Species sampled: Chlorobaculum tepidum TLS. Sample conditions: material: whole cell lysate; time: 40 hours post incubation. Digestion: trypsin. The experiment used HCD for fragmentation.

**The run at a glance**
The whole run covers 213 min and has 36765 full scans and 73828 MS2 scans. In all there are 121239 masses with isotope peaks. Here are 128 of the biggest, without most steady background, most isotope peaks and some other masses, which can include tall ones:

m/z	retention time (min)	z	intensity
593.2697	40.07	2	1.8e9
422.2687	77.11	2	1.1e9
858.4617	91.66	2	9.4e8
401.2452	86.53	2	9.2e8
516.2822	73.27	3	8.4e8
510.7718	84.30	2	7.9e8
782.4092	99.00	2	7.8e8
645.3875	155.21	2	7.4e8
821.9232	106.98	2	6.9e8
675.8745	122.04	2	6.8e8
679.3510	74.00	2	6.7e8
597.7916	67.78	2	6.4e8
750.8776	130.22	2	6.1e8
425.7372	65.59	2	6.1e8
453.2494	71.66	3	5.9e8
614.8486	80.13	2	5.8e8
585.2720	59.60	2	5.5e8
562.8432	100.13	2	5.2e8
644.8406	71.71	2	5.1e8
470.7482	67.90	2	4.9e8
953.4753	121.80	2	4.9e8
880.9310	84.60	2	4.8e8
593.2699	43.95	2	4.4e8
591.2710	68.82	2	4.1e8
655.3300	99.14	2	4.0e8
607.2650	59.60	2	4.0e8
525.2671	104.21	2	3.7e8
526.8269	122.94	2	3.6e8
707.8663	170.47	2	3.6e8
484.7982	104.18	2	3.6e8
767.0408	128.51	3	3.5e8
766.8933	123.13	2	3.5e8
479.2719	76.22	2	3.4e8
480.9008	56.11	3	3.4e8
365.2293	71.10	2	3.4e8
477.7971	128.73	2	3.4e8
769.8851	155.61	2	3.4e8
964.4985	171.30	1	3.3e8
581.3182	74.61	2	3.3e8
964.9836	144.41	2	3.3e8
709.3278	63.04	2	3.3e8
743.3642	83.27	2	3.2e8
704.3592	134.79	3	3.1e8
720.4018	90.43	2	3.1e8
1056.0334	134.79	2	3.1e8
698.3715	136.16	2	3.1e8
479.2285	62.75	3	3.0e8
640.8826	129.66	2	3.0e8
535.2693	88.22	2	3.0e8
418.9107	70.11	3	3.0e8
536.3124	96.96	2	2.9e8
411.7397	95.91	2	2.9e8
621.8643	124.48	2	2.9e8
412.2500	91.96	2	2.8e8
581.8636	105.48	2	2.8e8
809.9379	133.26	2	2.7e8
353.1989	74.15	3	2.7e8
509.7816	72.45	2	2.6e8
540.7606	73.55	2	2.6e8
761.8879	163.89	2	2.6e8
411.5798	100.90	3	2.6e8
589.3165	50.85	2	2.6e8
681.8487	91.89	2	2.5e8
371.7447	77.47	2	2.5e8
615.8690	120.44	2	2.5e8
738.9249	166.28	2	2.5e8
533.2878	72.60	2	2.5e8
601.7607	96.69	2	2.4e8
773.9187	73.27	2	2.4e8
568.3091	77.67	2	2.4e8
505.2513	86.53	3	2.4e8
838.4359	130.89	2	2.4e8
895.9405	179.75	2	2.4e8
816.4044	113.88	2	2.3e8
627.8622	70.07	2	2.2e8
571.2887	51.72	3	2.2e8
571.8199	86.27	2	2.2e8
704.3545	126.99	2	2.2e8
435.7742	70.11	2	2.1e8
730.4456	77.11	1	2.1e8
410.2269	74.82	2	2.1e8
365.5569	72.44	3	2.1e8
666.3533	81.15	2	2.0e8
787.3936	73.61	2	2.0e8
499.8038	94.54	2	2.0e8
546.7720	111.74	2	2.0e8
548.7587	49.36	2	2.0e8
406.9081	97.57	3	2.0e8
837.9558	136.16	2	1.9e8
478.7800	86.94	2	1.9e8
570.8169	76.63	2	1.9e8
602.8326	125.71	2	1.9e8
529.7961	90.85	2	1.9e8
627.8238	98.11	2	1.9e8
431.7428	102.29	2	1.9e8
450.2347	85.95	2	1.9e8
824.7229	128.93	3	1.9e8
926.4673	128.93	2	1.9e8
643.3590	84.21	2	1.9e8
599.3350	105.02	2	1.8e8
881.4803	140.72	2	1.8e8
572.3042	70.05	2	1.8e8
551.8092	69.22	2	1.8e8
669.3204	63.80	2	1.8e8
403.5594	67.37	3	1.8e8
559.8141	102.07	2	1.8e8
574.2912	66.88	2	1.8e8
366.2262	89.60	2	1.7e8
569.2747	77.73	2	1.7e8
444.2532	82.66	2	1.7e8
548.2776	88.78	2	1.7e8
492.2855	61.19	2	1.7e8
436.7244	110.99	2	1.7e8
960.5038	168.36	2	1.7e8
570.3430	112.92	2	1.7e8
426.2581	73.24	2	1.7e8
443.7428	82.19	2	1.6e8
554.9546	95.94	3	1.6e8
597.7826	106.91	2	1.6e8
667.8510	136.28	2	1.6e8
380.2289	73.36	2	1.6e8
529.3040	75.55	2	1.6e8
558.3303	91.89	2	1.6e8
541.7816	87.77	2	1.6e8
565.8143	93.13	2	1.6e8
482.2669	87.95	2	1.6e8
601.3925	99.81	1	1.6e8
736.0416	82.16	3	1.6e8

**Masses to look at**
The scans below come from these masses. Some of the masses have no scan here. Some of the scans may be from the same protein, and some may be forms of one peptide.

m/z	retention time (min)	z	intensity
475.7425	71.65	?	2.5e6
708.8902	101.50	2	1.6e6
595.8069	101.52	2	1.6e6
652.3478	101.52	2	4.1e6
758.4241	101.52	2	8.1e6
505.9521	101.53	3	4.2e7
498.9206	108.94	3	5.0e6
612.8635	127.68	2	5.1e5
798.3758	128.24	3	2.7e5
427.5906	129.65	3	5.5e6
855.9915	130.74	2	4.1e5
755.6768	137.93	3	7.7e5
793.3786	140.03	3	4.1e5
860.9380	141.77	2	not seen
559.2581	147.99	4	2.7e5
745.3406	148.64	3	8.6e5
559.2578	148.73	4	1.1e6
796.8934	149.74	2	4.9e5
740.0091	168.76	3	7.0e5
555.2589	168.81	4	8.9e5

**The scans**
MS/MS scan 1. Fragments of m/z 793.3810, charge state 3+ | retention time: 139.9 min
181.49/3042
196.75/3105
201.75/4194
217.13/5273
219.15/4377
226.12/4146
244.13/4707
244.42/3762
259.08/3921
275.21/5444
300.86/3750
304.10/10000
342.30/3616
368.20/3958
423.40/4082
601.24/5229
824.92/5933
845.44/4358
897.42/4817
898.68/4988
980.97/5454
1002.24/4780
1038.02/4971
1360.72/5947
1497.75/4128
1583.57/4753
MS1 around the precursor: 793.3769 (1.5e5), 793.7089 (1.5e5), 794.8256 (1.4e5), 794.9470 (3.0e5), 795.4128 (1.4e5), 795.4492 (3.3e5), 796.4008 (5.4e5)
ID: DGMIDGQYHYLFYEAALDKK with an M+1 precursor
Probability correct: 0.85
Competing matches: none
Protein: Uncharacterized protein (CT1900, Q8KB89)
Assigned peaks:
275.21,y2
1360.72,y11
1497.75,y12
980.97,y16++
304.10,b3

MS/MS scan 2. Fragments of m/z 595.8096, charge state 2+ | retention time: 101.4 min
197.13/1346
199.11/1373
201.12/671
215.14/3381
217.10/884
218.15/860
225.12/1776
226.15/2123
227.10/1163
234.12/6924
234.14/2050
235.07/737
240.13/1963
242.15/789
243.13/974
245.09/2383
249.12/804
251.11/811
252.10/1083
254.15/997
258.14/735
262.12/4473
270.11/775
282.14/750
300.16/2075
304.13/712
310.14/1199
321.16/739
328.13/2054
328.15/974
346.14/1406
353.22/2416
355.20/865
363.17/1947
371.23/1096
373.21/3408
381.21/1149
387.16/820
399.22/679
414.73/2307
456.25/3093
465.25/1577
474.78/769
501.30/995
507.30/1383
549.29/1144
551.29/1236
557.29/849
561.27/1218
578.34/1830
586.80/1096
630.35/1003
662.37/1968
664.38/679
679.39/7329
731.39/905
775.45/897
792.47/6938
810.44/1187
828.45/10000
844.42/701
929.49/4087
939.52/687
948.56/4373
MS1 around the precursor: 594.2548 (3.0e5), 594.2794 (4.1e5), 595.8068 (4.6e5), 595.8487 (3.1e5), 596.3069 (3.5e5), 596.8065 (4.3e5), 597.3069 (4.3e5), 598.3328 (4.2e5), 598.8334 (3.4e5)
ID: NFTPTEKPEK
Probability correct: 0.90
Competing matches: none
Protein: Uncharacterized protein (CT1900, Q8KB89)
Assigned peaks:
373.21,y3
501.30,y4
630.35,y5
731.39,y6
828.45,y7
414.73,y7++
929.49,y8
465.25,y8++
262.12,b2
363.17,b3
561.27,b5
258.14,y2-H2O
355.20,y3-H2O
810.44,y7-H2O
456.25,y8-H2O++
245.09,b2-NH3
346.14,b3-NH3
234.12,a2
586.80,p-H2O++
199.11,internal-TP
226.15,internal-KP
227.10,internal-PE
249.12,internal-FT
282.14,internal-TPT-H2O
300.16,internal-TPT
310.14,internal-PTE-H2O
328.15,internal-PTE

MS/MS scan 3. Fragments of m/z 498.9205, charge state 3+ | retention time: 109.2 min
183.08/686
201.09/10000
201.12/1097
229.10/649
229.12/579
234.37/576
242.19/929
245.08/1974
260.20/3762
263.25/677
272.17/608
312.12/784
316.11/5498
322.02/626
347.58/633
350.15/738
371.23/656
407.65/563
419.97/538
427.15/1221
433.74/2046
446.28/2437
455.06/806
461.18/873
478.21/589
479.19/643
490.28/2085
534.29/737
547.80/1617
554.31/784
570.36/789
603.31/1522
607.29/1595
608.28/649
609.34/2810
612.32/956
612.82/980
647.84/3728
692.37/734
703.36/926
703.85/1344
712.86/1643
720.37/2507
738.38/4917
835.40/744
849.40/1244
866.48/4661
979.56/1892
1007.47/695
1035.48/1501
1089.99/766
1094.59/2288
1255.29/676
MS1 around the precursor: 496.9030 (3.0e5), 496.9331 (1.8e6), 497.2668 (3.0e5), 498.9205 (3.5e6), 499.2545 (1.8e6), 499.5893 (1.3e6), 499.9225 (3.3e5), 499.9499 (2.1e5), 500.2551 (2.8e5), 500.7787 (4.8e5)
ID: AEAEDLKEYWLK
Probability correct: 0.99
Competing matches: none
Protein: Uncharacterized protein (CT1900, Q8KB89)
Assigned peaks:
260.20,y2
446.28,y3
609.34,y4
738.38,y5
866.48,y6
433.74,y6++
979.56,y7
490.28,y7++
1094.59,y8
547.80,y8++
612.32,y9++
647.84,y10++
201.09,b2
242.19,y2-H2O
720.37,y5-H2O
603.31,y9-H2O++
703.36,y11-H2O++
183.08,b2-H2O
201.12,internal-DL-CO
229.12,internal-DL
245.08,internal-ED
316.11,internal-AED
350.15,internal-YW
371.23,internal-LKE
461.18,internal-EYW-H2O
479.19,internal-EYW
534.29,internal-LKEY
607.29,internal-KEYW
612.82,y9++ M+1
703.85,y11-H2O++ M+1

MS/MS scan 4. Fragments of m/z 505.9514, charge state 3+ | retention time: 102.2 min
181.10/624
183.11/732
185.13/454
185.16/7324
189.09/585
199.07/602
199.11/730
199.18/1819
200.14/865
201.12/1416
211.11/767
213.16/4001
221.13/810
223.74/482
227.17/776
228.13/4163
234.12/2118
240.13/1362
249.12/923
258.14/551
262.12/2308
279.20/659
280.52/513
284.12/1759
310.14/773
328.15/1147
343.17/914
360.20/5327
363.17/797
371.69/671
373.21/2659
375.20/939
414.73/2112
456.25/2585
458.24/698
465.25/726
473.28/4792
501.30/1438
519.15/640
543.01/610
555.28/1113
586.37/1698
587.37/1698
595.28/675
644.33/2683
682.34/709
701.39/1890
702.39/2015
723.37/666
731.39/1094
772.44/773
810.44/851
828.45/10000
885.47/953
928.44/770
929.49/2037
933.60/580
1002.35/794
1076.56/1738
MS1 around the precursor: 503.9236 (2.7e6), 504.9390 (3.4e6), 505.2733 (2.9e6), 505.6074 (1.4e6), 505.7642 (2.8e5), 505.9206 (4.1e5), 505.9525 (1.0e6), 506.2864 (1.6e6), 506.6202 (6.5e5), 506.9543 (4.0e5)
Relative to scan 2, the neutral mass is about 325.23 Da heavier. The two peak together, so the shorter may have broken off the longer in the ion source. The peaks in common include scan 2's y3, y4, y6, y7, y7++, y8 and y8++.
ID: VLLNFTPTEKPEK
Probability correct: 0.99
Competing matches: none
Protein: Uncharacterized protein (CT1900, Q8KB89)
Assigned peaks:
373.21,y3
501.30,y4
731.39,y6
828.45,y7
414.73,y7++
929.49,y8
465.25,y8++
1076.56,y9
213.16,b2
258.14,y2-H2O
810.44,y7-H2O
456.25,y8-H2O++
185.16,a2
181.10,internal-TP-H2O
199.11,internal-TP
199.18,internal-LL-CO
200.14,internal-LN-CO
221.13,internal-FT-CO
227.17,internal-LL
228.13,internal-LN
234.12,internal-NF-CO
249.12,internal-FT
262.12,internal-NF
310.14,internal-PTE-H2O
328.15,internal-PTE
363.17,internal-NFT
375.20,internal-LNF
682.34,internal-PTEKPE
Likely also present: DTDKIAPADLINAR/3 at m/z 504.94, with y3 360.20, y4 473.28, y5 586.37, b6 644.33, y6 701.39, y7 772.44

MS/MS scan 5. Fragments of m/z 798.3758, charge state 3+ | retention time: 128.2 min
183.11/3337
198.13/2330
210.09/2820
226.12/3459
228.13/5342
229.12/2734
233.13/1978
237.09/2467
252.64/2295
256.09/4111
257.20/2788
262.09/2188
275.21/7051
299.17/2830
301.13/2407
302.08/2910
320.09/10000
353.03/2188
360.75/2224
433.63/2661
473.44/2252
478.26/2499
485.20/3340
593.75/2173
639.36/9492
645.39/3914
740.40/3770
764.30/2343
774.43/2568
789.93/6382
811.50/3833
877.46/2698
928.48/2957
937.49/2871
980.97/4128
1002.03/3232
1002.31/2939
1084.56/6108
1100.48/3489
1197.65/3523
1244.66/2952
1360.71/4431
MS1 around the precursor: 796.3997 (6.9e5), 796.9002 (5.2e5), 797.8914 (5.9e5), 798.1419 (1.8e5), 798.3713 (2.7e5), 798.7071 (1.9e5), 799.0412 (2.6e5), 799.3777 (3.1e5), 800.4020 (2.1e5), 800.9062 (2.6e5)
ID: DGM[+15.9949]IDGQYHYLFYEAALDKK
Probability correct: 0.90
Competing matches: none
Protein: Uncharacterized protein (CT1900, Q8KB89)
Assigned peaks:
275.21,y2
645.39,y6
774.43,y7
937.49,y8
1084.56,y9
1197.65,y10
1360.71,y11
980.97,y16++
320.09,b3
257.20,y2-H2O
256.09,b3-CH4SO
302.08,b3-H2O

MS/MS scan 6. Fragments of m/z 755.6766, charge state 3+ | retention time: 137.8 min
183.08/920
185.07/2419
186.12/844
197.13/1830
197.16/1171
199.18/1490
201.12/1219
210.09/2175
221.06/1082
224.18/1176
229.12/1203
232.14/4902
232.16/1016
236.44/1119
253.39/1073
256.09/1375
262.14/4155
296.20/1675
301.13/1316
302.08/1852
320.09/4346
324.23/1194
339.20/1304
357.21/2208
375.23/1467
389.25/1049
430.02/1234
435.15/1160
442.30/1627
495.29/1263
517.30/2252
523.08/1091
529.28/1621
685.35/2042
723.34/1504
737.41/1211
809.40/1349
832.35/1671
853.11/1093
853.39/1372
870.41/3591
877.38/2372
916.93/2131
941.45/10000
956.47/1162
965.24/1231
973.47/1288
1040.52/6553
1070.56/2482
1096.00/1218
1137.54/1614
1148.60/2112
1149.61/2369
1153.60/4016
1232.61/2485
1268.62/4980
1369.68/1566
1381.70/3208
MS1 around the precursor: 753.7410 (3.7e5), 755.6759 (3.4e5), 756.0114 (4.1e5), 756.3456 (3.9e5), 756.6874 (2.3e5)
Compared with scan 5, the neutral mass is about 128.10 Da lighter. The peaks in common include that scan's b3. Shifted by that mass, divided by the ion's charge: scan 5's y6 to 517.30 (y5 here), y8 to 809.40 (y7 here), y9 to 956.47 (y8 here), y11 to 1232.61 (y10 here), y16++ to 916.93 (y15++ here).
ID: DGM[+15.9949]IDGQYHYLFYEAALDK
Probability correct: 0.99
Competing matches: none
Protein: Uncharacterized protein (CT1900, Q8KB89)
Assigned peaks:
262.14,y2
375.23,y3
517.30,y5
809.40,y7
956.47,y8
1232.61,y10
1369.68,y11
685.35,y11++
916.93,y15++
973.47,y16++
320.09,b3
357.21,y3-H2O
256.09,b3-CH4SO
302.08,b3-H2O
832.35,b8-CH4SO

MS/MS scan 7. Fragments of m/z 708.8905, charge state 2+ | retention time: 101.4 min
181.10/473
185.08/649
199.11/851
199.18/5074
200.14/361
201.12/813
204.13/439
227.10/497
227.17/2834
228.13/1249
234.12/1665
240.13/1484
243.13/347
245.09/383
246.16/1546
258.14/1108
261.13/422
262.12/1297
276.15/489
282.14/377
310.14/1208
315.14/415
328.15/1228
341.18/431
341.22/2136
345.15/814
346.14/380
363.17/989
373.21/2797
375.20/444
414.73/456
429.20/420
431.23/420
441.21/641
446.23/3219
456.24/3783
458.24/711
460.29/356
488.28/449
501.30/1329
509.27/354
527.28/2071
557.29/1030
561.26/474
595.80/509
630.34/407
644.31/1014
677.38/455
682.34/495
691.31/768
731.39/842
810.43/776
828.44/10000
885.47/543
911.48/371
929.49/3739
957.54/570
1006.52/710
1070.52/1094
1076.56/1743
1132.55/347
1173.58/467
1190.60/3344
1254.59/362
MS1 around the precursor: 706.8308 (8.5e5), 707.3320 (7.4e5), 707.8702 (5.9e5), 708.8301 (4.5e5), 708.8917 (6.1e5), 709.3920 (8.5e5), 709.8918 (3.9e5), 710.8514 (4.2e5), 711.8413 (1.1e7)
Against scan 4, this peptide measures about 99.07 Da lighter. The two peak together, so the shorter may have broken off the longer in the ion source. Shared peaks include that scan's y3, y4, y6, y7, y7++, y8 and y9.
ID: LLNFTPTEKPEK
Probability correct: 0.99
Competing matches: none
Protein: Uncharacterized protein (CT1900, Q8KB89)
Assigned peaks:
276.15,y2
373.21,y3
501.30,y4
630.34,y5
731.39,y6
828.44,y7
414.73,y7++
929.49,y8
1076.56,y9
1190.60,y10
595.80,y10++
227.17,b2
341.22,b3
488.28,b4
258.14,y2-H2O
810.43,y7-H2O
911.48,y8-H2O
456.24,y8-H2O++
1173.58,y10-NH3
199.18,a2
460.29,a4
181.10,internal-TP-H2O
199.11,internal-TP
200.14,internal-LN-CO
227.10,internal-PE
228.13,internal-LN
234.12,internal-NF-CO
262.12,internal-NF
310.14,internal-PTE-H2O
328.15,internal-PTE
345.15,internal-NFT-H2O
363.17,internal-NFT
375.20,internal-LNF
429.20,internal-TPTE
682.34,internal-PTEKPE

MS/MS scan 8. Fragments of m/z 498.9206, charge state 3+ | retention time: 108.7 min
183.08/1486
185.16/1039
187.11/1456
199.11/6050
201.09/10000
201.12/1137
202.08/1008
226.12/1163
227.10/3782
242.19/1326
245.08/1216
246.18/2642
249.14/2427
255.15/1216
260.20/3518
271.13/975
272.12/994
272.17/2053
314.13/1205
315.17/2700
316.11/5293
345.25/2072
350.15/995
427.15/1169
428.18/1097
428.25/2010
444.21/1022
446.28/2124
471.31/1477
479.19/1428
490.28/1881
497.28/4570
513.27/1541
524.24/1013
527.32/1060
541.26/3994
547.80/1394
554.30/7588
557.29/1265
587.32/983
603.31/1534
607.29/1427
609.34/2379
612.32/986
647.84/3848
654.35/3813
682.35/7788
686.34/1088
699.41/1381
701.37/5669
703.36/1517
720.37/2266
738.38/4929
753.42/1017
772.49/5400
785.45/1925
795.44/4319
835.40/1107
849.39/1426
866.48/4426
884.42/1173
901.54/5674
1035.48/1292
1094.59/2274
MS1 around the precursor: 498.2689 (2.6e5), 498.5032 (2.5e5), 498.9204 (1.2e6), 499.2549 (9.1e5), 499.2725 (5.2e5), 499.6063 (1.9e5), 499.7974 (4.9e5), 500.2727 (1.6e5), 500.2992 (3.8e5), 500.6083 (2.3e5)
Same precursor as scan 3. The peaks in common include scan 3's y4, y5, y6, y7++, y8, y8++, y9++ and y10++.
ID: AEAEDLKEYWLK
Probability correct: 0.99
Competing matches: none
Protein: Uncharacterized protein (CT1900, Q8KB89)
Assigned peaks:
260.20,y2
446.28,y3
609.34,y4
738.38,y5
866.48,y6
490.28,y7++
1094.59,y8
547.80,y8++
612.32,y9++
647.84,y10++
201.09,b2
272.12,b3
242.19,y2-H2O
720.37,y5-H2O
603.31,y9-H2O++
703.36,y11-H2O++
183.08,b2-H2O
316.11,internal-AED
479.19,internal-EYW
607.29,internal-KEYW

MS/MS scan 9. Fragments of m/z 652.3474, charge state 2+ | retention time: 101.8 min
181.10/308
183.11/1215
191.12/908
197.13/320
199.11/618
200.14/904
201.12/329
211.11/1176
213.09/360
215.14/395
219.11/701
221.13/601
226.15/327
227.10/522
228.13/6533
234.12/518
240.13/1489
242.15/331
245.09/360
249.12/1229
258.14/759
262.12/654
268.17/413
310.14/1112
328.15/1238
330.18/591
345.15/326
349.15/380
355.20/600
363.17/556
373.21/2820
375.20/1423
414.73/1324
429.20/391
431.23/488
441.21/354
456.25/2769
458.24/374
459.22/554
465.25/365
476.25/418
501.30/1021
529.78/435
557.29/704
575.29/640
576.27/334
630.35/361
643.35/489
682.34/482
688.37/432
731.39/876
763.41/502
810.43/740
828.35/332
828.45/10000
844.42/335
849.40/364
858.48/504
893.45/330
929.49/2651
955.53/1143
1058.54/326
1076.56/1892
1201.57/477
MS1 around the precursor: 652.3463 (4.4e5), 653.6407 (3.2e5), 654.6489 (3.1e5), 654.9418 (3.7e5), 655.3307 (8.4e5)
Against scan 2, this peptide measures about 113.08 Da heavier. The two peak together, so the shorter may have broken off the longer in the ion source. The peaks in common include scan 2's y3, y4, y5, y6, y7, y7++, y8 and y8++. Moved by the same mass: scan 2's b2 to 375.20 (b3 here), b3 to 476.25 (b4 here).
ID: LNFTPTEKPEK
Probability correct: 0.99
Competing matches: none
Protein: Uncharacterized protein (CT1900, Q8KB89)
Assigned peaks:
373.21,y3
501.30,y4
630.35,y5
731.39,y6
828.45,y7
414.73,y7++
929.49,y8
465.25,y8++
1076.56,y9
228.13,b2
375.20,b3
476.25,b4
258.14,y2-H2O
355.20,y3-H2O
810.43,y7-H2O
456.25,y8-H2O++
1058.54,y9-H2O
529.78,y9-H2O++
211.11,b2-NH3
458.24,b4-H2O
459.22,b4-NH3
200.14,a2
643.35,p-H2O++
181.10,internal-TP-H2O
199.11,internal-TP
221.13,internal-FT-CO
226.15,internal-KP
227.10,internal-PE
234.12,internal-NF-CO
249.12,internal-FT
262.12,internal-NF
310.14,internal-PTE-H2O
328.15,internal-PTE
345.15,internal-NFT-H2O
363.17,internal-NFT
429.20,internal-TPTE
682.34,internal-PTEKPE

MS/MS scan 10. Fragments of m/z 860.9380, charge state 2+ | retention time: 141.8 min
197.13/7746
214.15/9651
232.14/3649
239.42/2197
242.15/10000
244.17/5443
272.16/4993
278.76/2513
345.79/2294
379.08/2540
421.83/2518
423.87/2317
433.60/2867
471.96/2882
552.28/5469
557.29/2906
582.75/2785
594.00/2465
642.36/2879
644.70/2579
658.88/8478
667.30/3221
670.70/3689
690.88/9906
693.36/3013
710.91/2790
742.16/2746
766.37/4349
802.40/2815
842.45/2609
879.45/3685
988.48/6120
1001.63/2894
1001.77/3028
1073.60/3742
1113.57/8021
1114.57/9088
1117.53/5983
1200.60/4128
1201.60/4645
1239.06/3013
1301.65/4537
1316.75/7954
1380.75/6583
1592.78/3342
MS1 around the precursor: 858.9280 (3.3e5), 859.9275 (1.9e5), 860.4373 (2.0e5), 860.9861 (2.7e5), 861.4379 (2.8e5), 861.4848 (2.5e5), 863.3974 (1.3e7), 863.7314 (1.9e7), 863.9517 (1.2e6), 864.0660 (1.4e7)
ID: KGFTAVEWGGILDDGR
Probability correct: 0.90
Competing matches: none
Protein: Uncharacterized protein (CT1900, Q8KB89)
Assigned peaks:
232.14,y2
802.40,y8
988.48,y9
1117.53,y10
1592.78,y15
Likely also present: TGLFTSPHLVDFTER/2 at m/z 860.44, with b3 272.16, y4 552.28, y5 667.30, y6 766.37, y7 879.45, y9 1113.57, y10 1200.60, y11 1301.65

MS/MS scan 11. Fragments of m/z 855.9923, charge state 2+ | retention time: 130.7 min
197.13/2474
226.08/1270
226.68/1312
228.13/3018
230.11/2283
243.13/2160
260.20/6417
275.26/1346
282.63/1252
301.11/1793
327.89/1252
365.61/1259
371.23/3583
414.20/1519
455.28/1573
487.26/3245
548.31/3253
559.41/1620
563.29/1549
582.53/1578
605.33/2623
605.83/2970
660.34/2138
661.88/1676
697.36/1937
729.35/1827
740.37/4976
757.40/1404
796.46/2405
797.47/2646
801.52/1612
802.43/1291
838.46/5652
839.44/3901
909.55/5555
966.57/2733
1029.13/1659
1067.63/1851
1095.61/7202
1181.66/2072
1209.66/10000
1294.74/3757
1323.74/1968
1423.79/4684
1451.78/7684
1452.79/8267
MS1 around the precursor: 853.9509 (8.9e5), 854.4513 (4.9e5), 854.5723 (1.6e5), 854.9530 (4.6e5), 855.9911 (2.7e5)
ID: TQTRPVLLGENIEIK
Probability correct: 0.99
Competing matches: none
Protein: Uncharacterized protein (CT1900, Q8KB89)
Assigned peaks:
260.20,y2
802.43,y7
230.11,b2
487.26,b4
796.46,b7
909.55,b8
455.28,b8++
966.57,b9
1095.61,b10
548.31,b10++
1209.66,b11
605.33,b11++
661.88,b12++
1451.78,b13
371.23,y3-H2O
1067.63,a10
1181.66,a11
1423.79,a13
197.13,internal-PV
228.13,internal-NI
243.13,internal-IE
301.11,internal-GEN
414.20,internal-LGEN
605.83,b11++ M+1
1452.79,b13 M+1

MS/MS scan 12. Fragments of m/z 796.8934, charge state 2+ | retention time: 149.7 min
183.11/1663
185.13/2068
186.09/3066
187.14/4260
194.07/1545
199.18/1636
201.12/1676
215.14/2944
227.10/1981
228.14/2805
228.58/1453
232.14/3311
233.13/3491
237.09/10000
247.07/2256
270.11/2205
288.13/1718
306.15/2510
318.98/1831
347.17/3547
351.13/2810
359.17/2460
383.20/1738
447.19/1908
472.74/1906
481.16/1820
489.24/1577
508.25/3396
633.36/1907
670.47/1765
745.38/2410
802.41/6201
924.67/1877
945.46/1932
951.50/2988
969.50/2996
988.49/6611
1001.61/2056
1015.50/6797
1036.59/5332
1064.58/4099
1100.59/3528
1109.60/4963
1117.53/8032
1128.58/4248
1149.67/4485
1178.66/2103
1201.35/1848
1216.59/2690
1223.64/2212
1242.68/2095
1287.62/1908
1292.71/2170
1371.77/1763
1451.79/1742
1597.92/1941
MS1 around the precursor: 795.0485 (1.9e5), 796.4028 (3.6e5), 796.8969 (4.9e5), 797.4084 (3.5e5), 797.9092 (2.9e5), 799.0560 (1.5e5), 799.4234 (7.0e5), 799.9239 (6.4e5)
Compared with scan 10, the neutral mass is about 128.09 Da lighter. Shared peaks include that scan's y2, y8, y9 and y10.
ID: GFTAVEWGGILDDGR
Probability correct: 0.90
Competing matches: none
Protein: Uncharacterized protein (CT1900, Q8KB89)
Assigned peaks:
232.14,y2
347.17,y3
745.38,y7
802.41,y8
988.49,y9
1117.53,y10
1216.59,y11
306.15,b3
288.13,b3-H2O
359.17,b4-H2O
228.14,internal-GGI

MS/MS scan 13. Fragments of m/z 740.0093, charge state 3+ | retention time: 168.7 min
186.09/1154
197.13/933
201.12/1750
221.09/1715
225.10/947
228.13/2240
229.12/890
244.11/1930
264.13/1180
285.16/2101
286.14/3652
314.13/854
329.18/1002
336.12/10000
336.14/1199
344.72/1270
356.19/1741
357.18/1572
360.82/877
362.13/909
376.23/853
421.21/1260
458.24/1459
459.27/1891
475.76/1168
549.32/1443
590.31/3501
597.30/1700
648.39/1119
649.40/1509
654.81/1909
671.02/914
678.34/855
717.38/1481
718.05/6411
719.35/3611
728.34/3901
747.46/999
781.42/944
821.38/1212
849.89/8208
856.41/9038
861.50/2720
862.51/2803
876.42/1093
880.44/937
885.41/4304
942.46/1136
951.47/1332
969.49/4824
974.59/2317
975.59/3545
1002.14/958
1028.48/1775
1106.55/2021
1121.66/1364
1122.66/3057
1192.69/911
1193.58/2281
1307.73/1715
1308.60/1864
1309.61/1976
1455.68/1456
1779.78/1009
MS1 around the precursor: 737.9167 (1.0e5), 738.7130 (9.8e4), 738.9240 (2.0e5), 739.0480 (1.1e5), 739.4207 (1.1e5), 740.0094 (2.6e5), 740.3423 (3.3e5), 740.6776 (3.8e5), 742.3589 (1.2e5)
ID: YGDLAGWFDSHLHEMGLNR
Probability correct: 0.99
Competing matches: none
Protein: Uncharacterized protein (CT1900, Q8KB89)
Assigned peaks:
459.27,y4
590.31,y5
719.35,y6
856.41,y7
969.49,y8
1106.55,y9
1193.58,y10
597.30,y10++
1308.60,y11
654.81,y11++
1455.68,y12
728.34,y12++
821.38,y13++
849.89,y14++
885.41,y15++
221.09,b2
336.12,b3
201.12,internal-DL-CO
225.10,internal-SH
228.13,internal-LN
229.12,internal-DL
244.11,internal-GW
286.14,internal-GDL
357.18,internal-GDLA
1309.61,y11 M+1
Likely also present: AVNAFINVVTSTLK/2 at m/z 738.93, with b3 285.16, b4 356.19, y5 549.32, y6 648.39, y7 747.46, y8 861.50, y9 974.59, y10 1121.66, y11 1192.69

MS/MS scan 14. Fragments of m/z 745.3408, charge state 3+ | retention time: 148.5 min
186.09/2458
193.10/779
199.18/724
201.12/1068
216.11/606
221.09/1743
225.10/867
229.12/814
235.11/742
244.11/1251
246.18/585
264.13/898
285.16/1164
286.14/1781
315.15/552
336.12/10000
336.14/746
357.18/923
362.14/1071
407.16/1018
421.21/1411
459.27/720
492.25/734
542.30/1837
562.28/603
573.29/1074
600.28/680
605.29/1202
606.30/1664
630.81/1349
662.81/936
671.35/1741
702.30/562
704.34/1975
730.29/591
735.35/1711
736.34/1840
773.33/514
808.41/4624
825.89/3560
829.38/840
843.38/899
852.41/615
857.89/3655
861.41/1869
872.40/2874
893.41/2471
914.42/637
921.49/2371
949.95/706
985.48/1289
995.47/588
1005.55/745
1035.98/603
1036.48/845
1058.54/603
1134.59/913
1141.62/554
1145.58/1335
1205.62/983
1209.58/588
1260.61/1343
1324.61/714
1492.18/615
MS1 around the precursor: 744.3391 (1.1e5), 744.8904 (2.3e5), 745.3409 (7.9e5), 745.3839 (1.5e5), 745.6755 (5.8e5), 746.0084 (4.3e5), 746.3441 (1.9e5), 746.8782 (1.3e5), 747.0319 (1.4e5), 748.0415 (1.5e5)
Relative to scan 13, the neutral mass is about 15.99 Da heavier. Shared peaks include that scan's b2, b3 and y4. Shifted by that mass: that scan's y5 to 606.30, y6 to 735.35, y7 to 872.40, y8 to 985.48, y10 to 1209.58.
ID: YGDLAGWFDSHLHEM[+15.9949]GLNR
Probability correct: 0.99
Competing matches: none
Protein: Uncharacterized protein (CT1900, Q8KB89)
Assigned peaks:
459.27,y4
606.30,y5
735.35,y6
872.40,y7
985.48,y8
1209.58,y10
605.29,y10++
1324.61,y11
662.81,y11++
736.34,y12++
829.38,y13++
857.89,y14++
893.41,y15++
949.95,y16++
1035.98,y18++
221.09,b2
336.12,b3
542.30,y5-CH4SO
671.35,y6-CH4SO
808.41,y7-CH4SO
921.49,y8-CH4SO
1058.54,y9-CH4SO
1145.58,y10-CH4SO
573.29,y10-CH4SO++
1260.61,y11-CH4SO
630.81,y11-CH4SO++
704.34,y12-CH4SO++
825.89,y14-CH4SO++
861.41,y15-CH4SO++
193.10,a2
285.16,internal-GLN
286.14,internal-GDL
315.15,internal-AGW
357.18,internal-GDLA
1036.48,y18++ M+1

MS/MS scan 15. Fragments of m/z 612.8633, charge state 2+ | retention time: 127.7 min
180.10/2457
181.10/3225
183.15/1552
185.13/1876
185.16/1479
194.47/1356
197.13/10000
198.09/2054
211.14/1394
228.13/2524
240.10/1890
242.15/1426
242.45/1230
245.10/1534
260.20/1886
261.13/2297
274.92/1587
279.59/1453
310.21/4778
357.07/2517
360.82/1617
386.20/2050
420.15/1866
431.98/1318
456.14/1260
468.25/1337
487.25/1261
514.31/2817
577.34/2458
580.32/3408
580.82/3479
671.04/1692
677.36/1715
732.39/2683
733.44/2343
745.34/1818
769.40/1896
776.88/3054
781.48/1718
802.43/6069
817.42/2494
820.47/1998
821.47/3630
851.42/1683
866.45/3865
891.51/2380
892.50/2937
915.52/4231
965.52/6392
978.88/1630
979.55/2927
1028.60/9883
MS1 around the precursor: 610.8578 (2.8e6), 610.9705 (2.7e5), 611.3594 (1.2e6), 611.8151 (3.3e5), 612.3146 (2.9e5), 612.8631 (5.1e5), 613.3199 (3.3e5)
Compared with scan 11, the neutral mass is about 486.26 Da lighter. Recurring here: scan 11's y2 and y7. Moved by the same mass: that scan's b13 to 965.52 (b9 here).
ID: PVLLGENIEIK
Probability correct: 0.70
Competing matches: none
Protein: Uncharacterized protein (CT1900, Q8KB89), if the peptide is right
Assigned peaks:
260.20,y2
802.43,y7
915.52,y8
1028.60,y9
197.13,b2
310.21,b3
965.52,b9

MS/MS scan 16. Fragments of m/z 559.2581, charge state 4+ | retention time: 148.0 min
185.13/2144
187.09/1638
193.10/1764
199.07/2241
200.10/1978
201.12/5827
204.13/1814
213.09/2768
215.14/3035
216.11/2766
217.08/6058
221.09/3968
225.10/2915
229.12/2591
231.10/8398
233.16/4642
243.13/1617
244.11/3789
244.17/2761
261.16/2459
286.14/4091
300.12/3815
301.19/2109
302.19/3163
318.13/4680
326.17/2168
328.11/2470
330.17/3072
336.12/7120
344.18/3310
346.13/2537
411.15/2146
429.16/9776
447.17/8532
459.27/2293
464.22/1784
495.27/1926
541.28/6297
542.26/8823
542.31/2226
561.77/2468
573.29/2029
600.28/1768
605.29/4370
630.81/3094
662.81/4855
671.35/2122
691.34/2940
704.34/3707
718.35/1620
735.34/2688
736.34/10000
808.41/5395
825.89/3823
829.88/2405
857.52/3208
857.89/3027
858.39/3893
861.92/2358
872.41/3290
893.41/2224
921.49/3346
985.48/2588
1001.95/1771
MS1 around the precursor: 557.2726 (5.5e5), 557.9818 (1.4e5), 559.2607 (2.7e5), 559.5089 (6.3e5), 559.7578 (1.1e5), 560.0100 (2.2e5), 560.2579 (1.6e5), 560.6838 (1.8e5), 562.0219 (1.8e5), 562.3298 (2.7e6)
The same neutral mass as scan 14, in a different charge state. Recurring here: scan 14's y6, y7, y8, y10++, y11++, y12++, y14++ and y15++.
ID: YGDLAGWFDSHLHEM[+15.9949]GLNR
Probability correct: 0.99
Competing matches: none
Protein: Uncharacterized protein (CT1900, Q8KB89)
Assigned peaks:
459.27,y4
735.34,y6
872.41,y7
985.48,y8
561.77,y9++
605.29,y10++
662.81,y11++
736.34,y12++
857.89,y14++
893.41,y15++
221.09,b2
336.12,b3
542.31,y5-CH4SO
671.35,y6-CH4SO
808.41,y7-CH4SO
921.49,y8-CH4SO
573.29,y10-CH4SO++
630.81,y11-CH4SO++
704.34,y12-CH4SO++
825.89,y14-CH4SO++
193.10,a2
286.14,internal-GDL
858.39,y14++ M+1

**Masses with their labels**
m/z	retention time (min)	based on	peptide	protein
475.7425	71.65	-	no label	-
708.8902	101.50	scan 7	LLNFTPTEKPEK	Uncharacterized protein (Q8KB89)
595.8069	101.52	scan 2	NFTPTEKPEK	Uncharacterized protein (Q8KB89)
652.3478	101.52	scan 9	LNFTPTEKPEK	Uncharacterized protein (Q8KB89)
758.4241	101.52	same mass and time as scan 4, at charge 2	VLLNFTPTEKPEK	Uncharacterized protein (Q8KB89)
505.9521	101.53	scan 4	VLLNFTPTEKPEK	Uncharacterized protein (Q8KB89)
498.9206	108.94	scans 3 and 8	AEAEDLKEYWLK	Uncharacterized protein (Q8KB89)
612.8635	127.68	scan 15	PVLLGENIEIK (uncertain)	Uncharacterized protein (Q8KB89), if the peptide is right
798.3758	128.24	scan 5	DGM[+15.9949]IDGQYHYLFYEAALDKK	Uncharacterized protein (Q8KB89)
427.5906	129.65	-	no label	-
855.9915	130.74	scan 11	TQTRPVLLGENIEIK	Uncharacterized protein (Q8KB89)
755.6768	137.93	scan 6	DGM[+15.9949]IDGQYHYLFYEAALDK	Uncharacterized protein (Q8KB89)
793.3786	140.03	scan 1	DGMIDGQYHYLFYEAALDKK with an M+1 precursor	Uncharacterized protein (Q8KB89)
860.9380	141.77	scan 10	KGFTAVEWGGILDDGR	Uncharacterized protein (Q8KB89)
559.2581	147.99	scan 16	YGDLAGWFDSHLHEM[+15.9949]GLNR	Uncharacterized protein (Q8KB89)
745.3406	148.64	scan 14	YGDLAGWFDSHLHEM[+15.9949]GLNR	Uncharacterized protein (Q8KB89)
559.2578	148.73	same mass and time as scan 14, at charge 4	YGDLAGWFDSHLHEM[+15.9949]GLNR	Uncharacterized protein (Q8KB89)
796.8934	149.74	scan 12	GFTAVEWGGILDDGR	Uncharacterized protein (Q8KB89)
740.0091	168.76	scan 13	YGDLAGWFDSHLHEMGLNR	Uncharacterized protein (Q8KB89)
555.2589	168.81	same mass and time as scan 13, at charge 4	YGDLAGWFDSHLHEMGLNR	Uncharacterized protein (Q8KB89)

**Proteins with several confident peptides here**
- Scans 1, 2, 3, 4, 5, 6, 7, 8, 9, 10, 11, 12, 13, 14 and 16: 11 peptides of Uncharacterized protein (CT1900, Q8KB89). These scans cover residues 126-140, 239-258, 270-300, 336-348 and 360-375 of its 381 residues. Scan 15 may belong here too.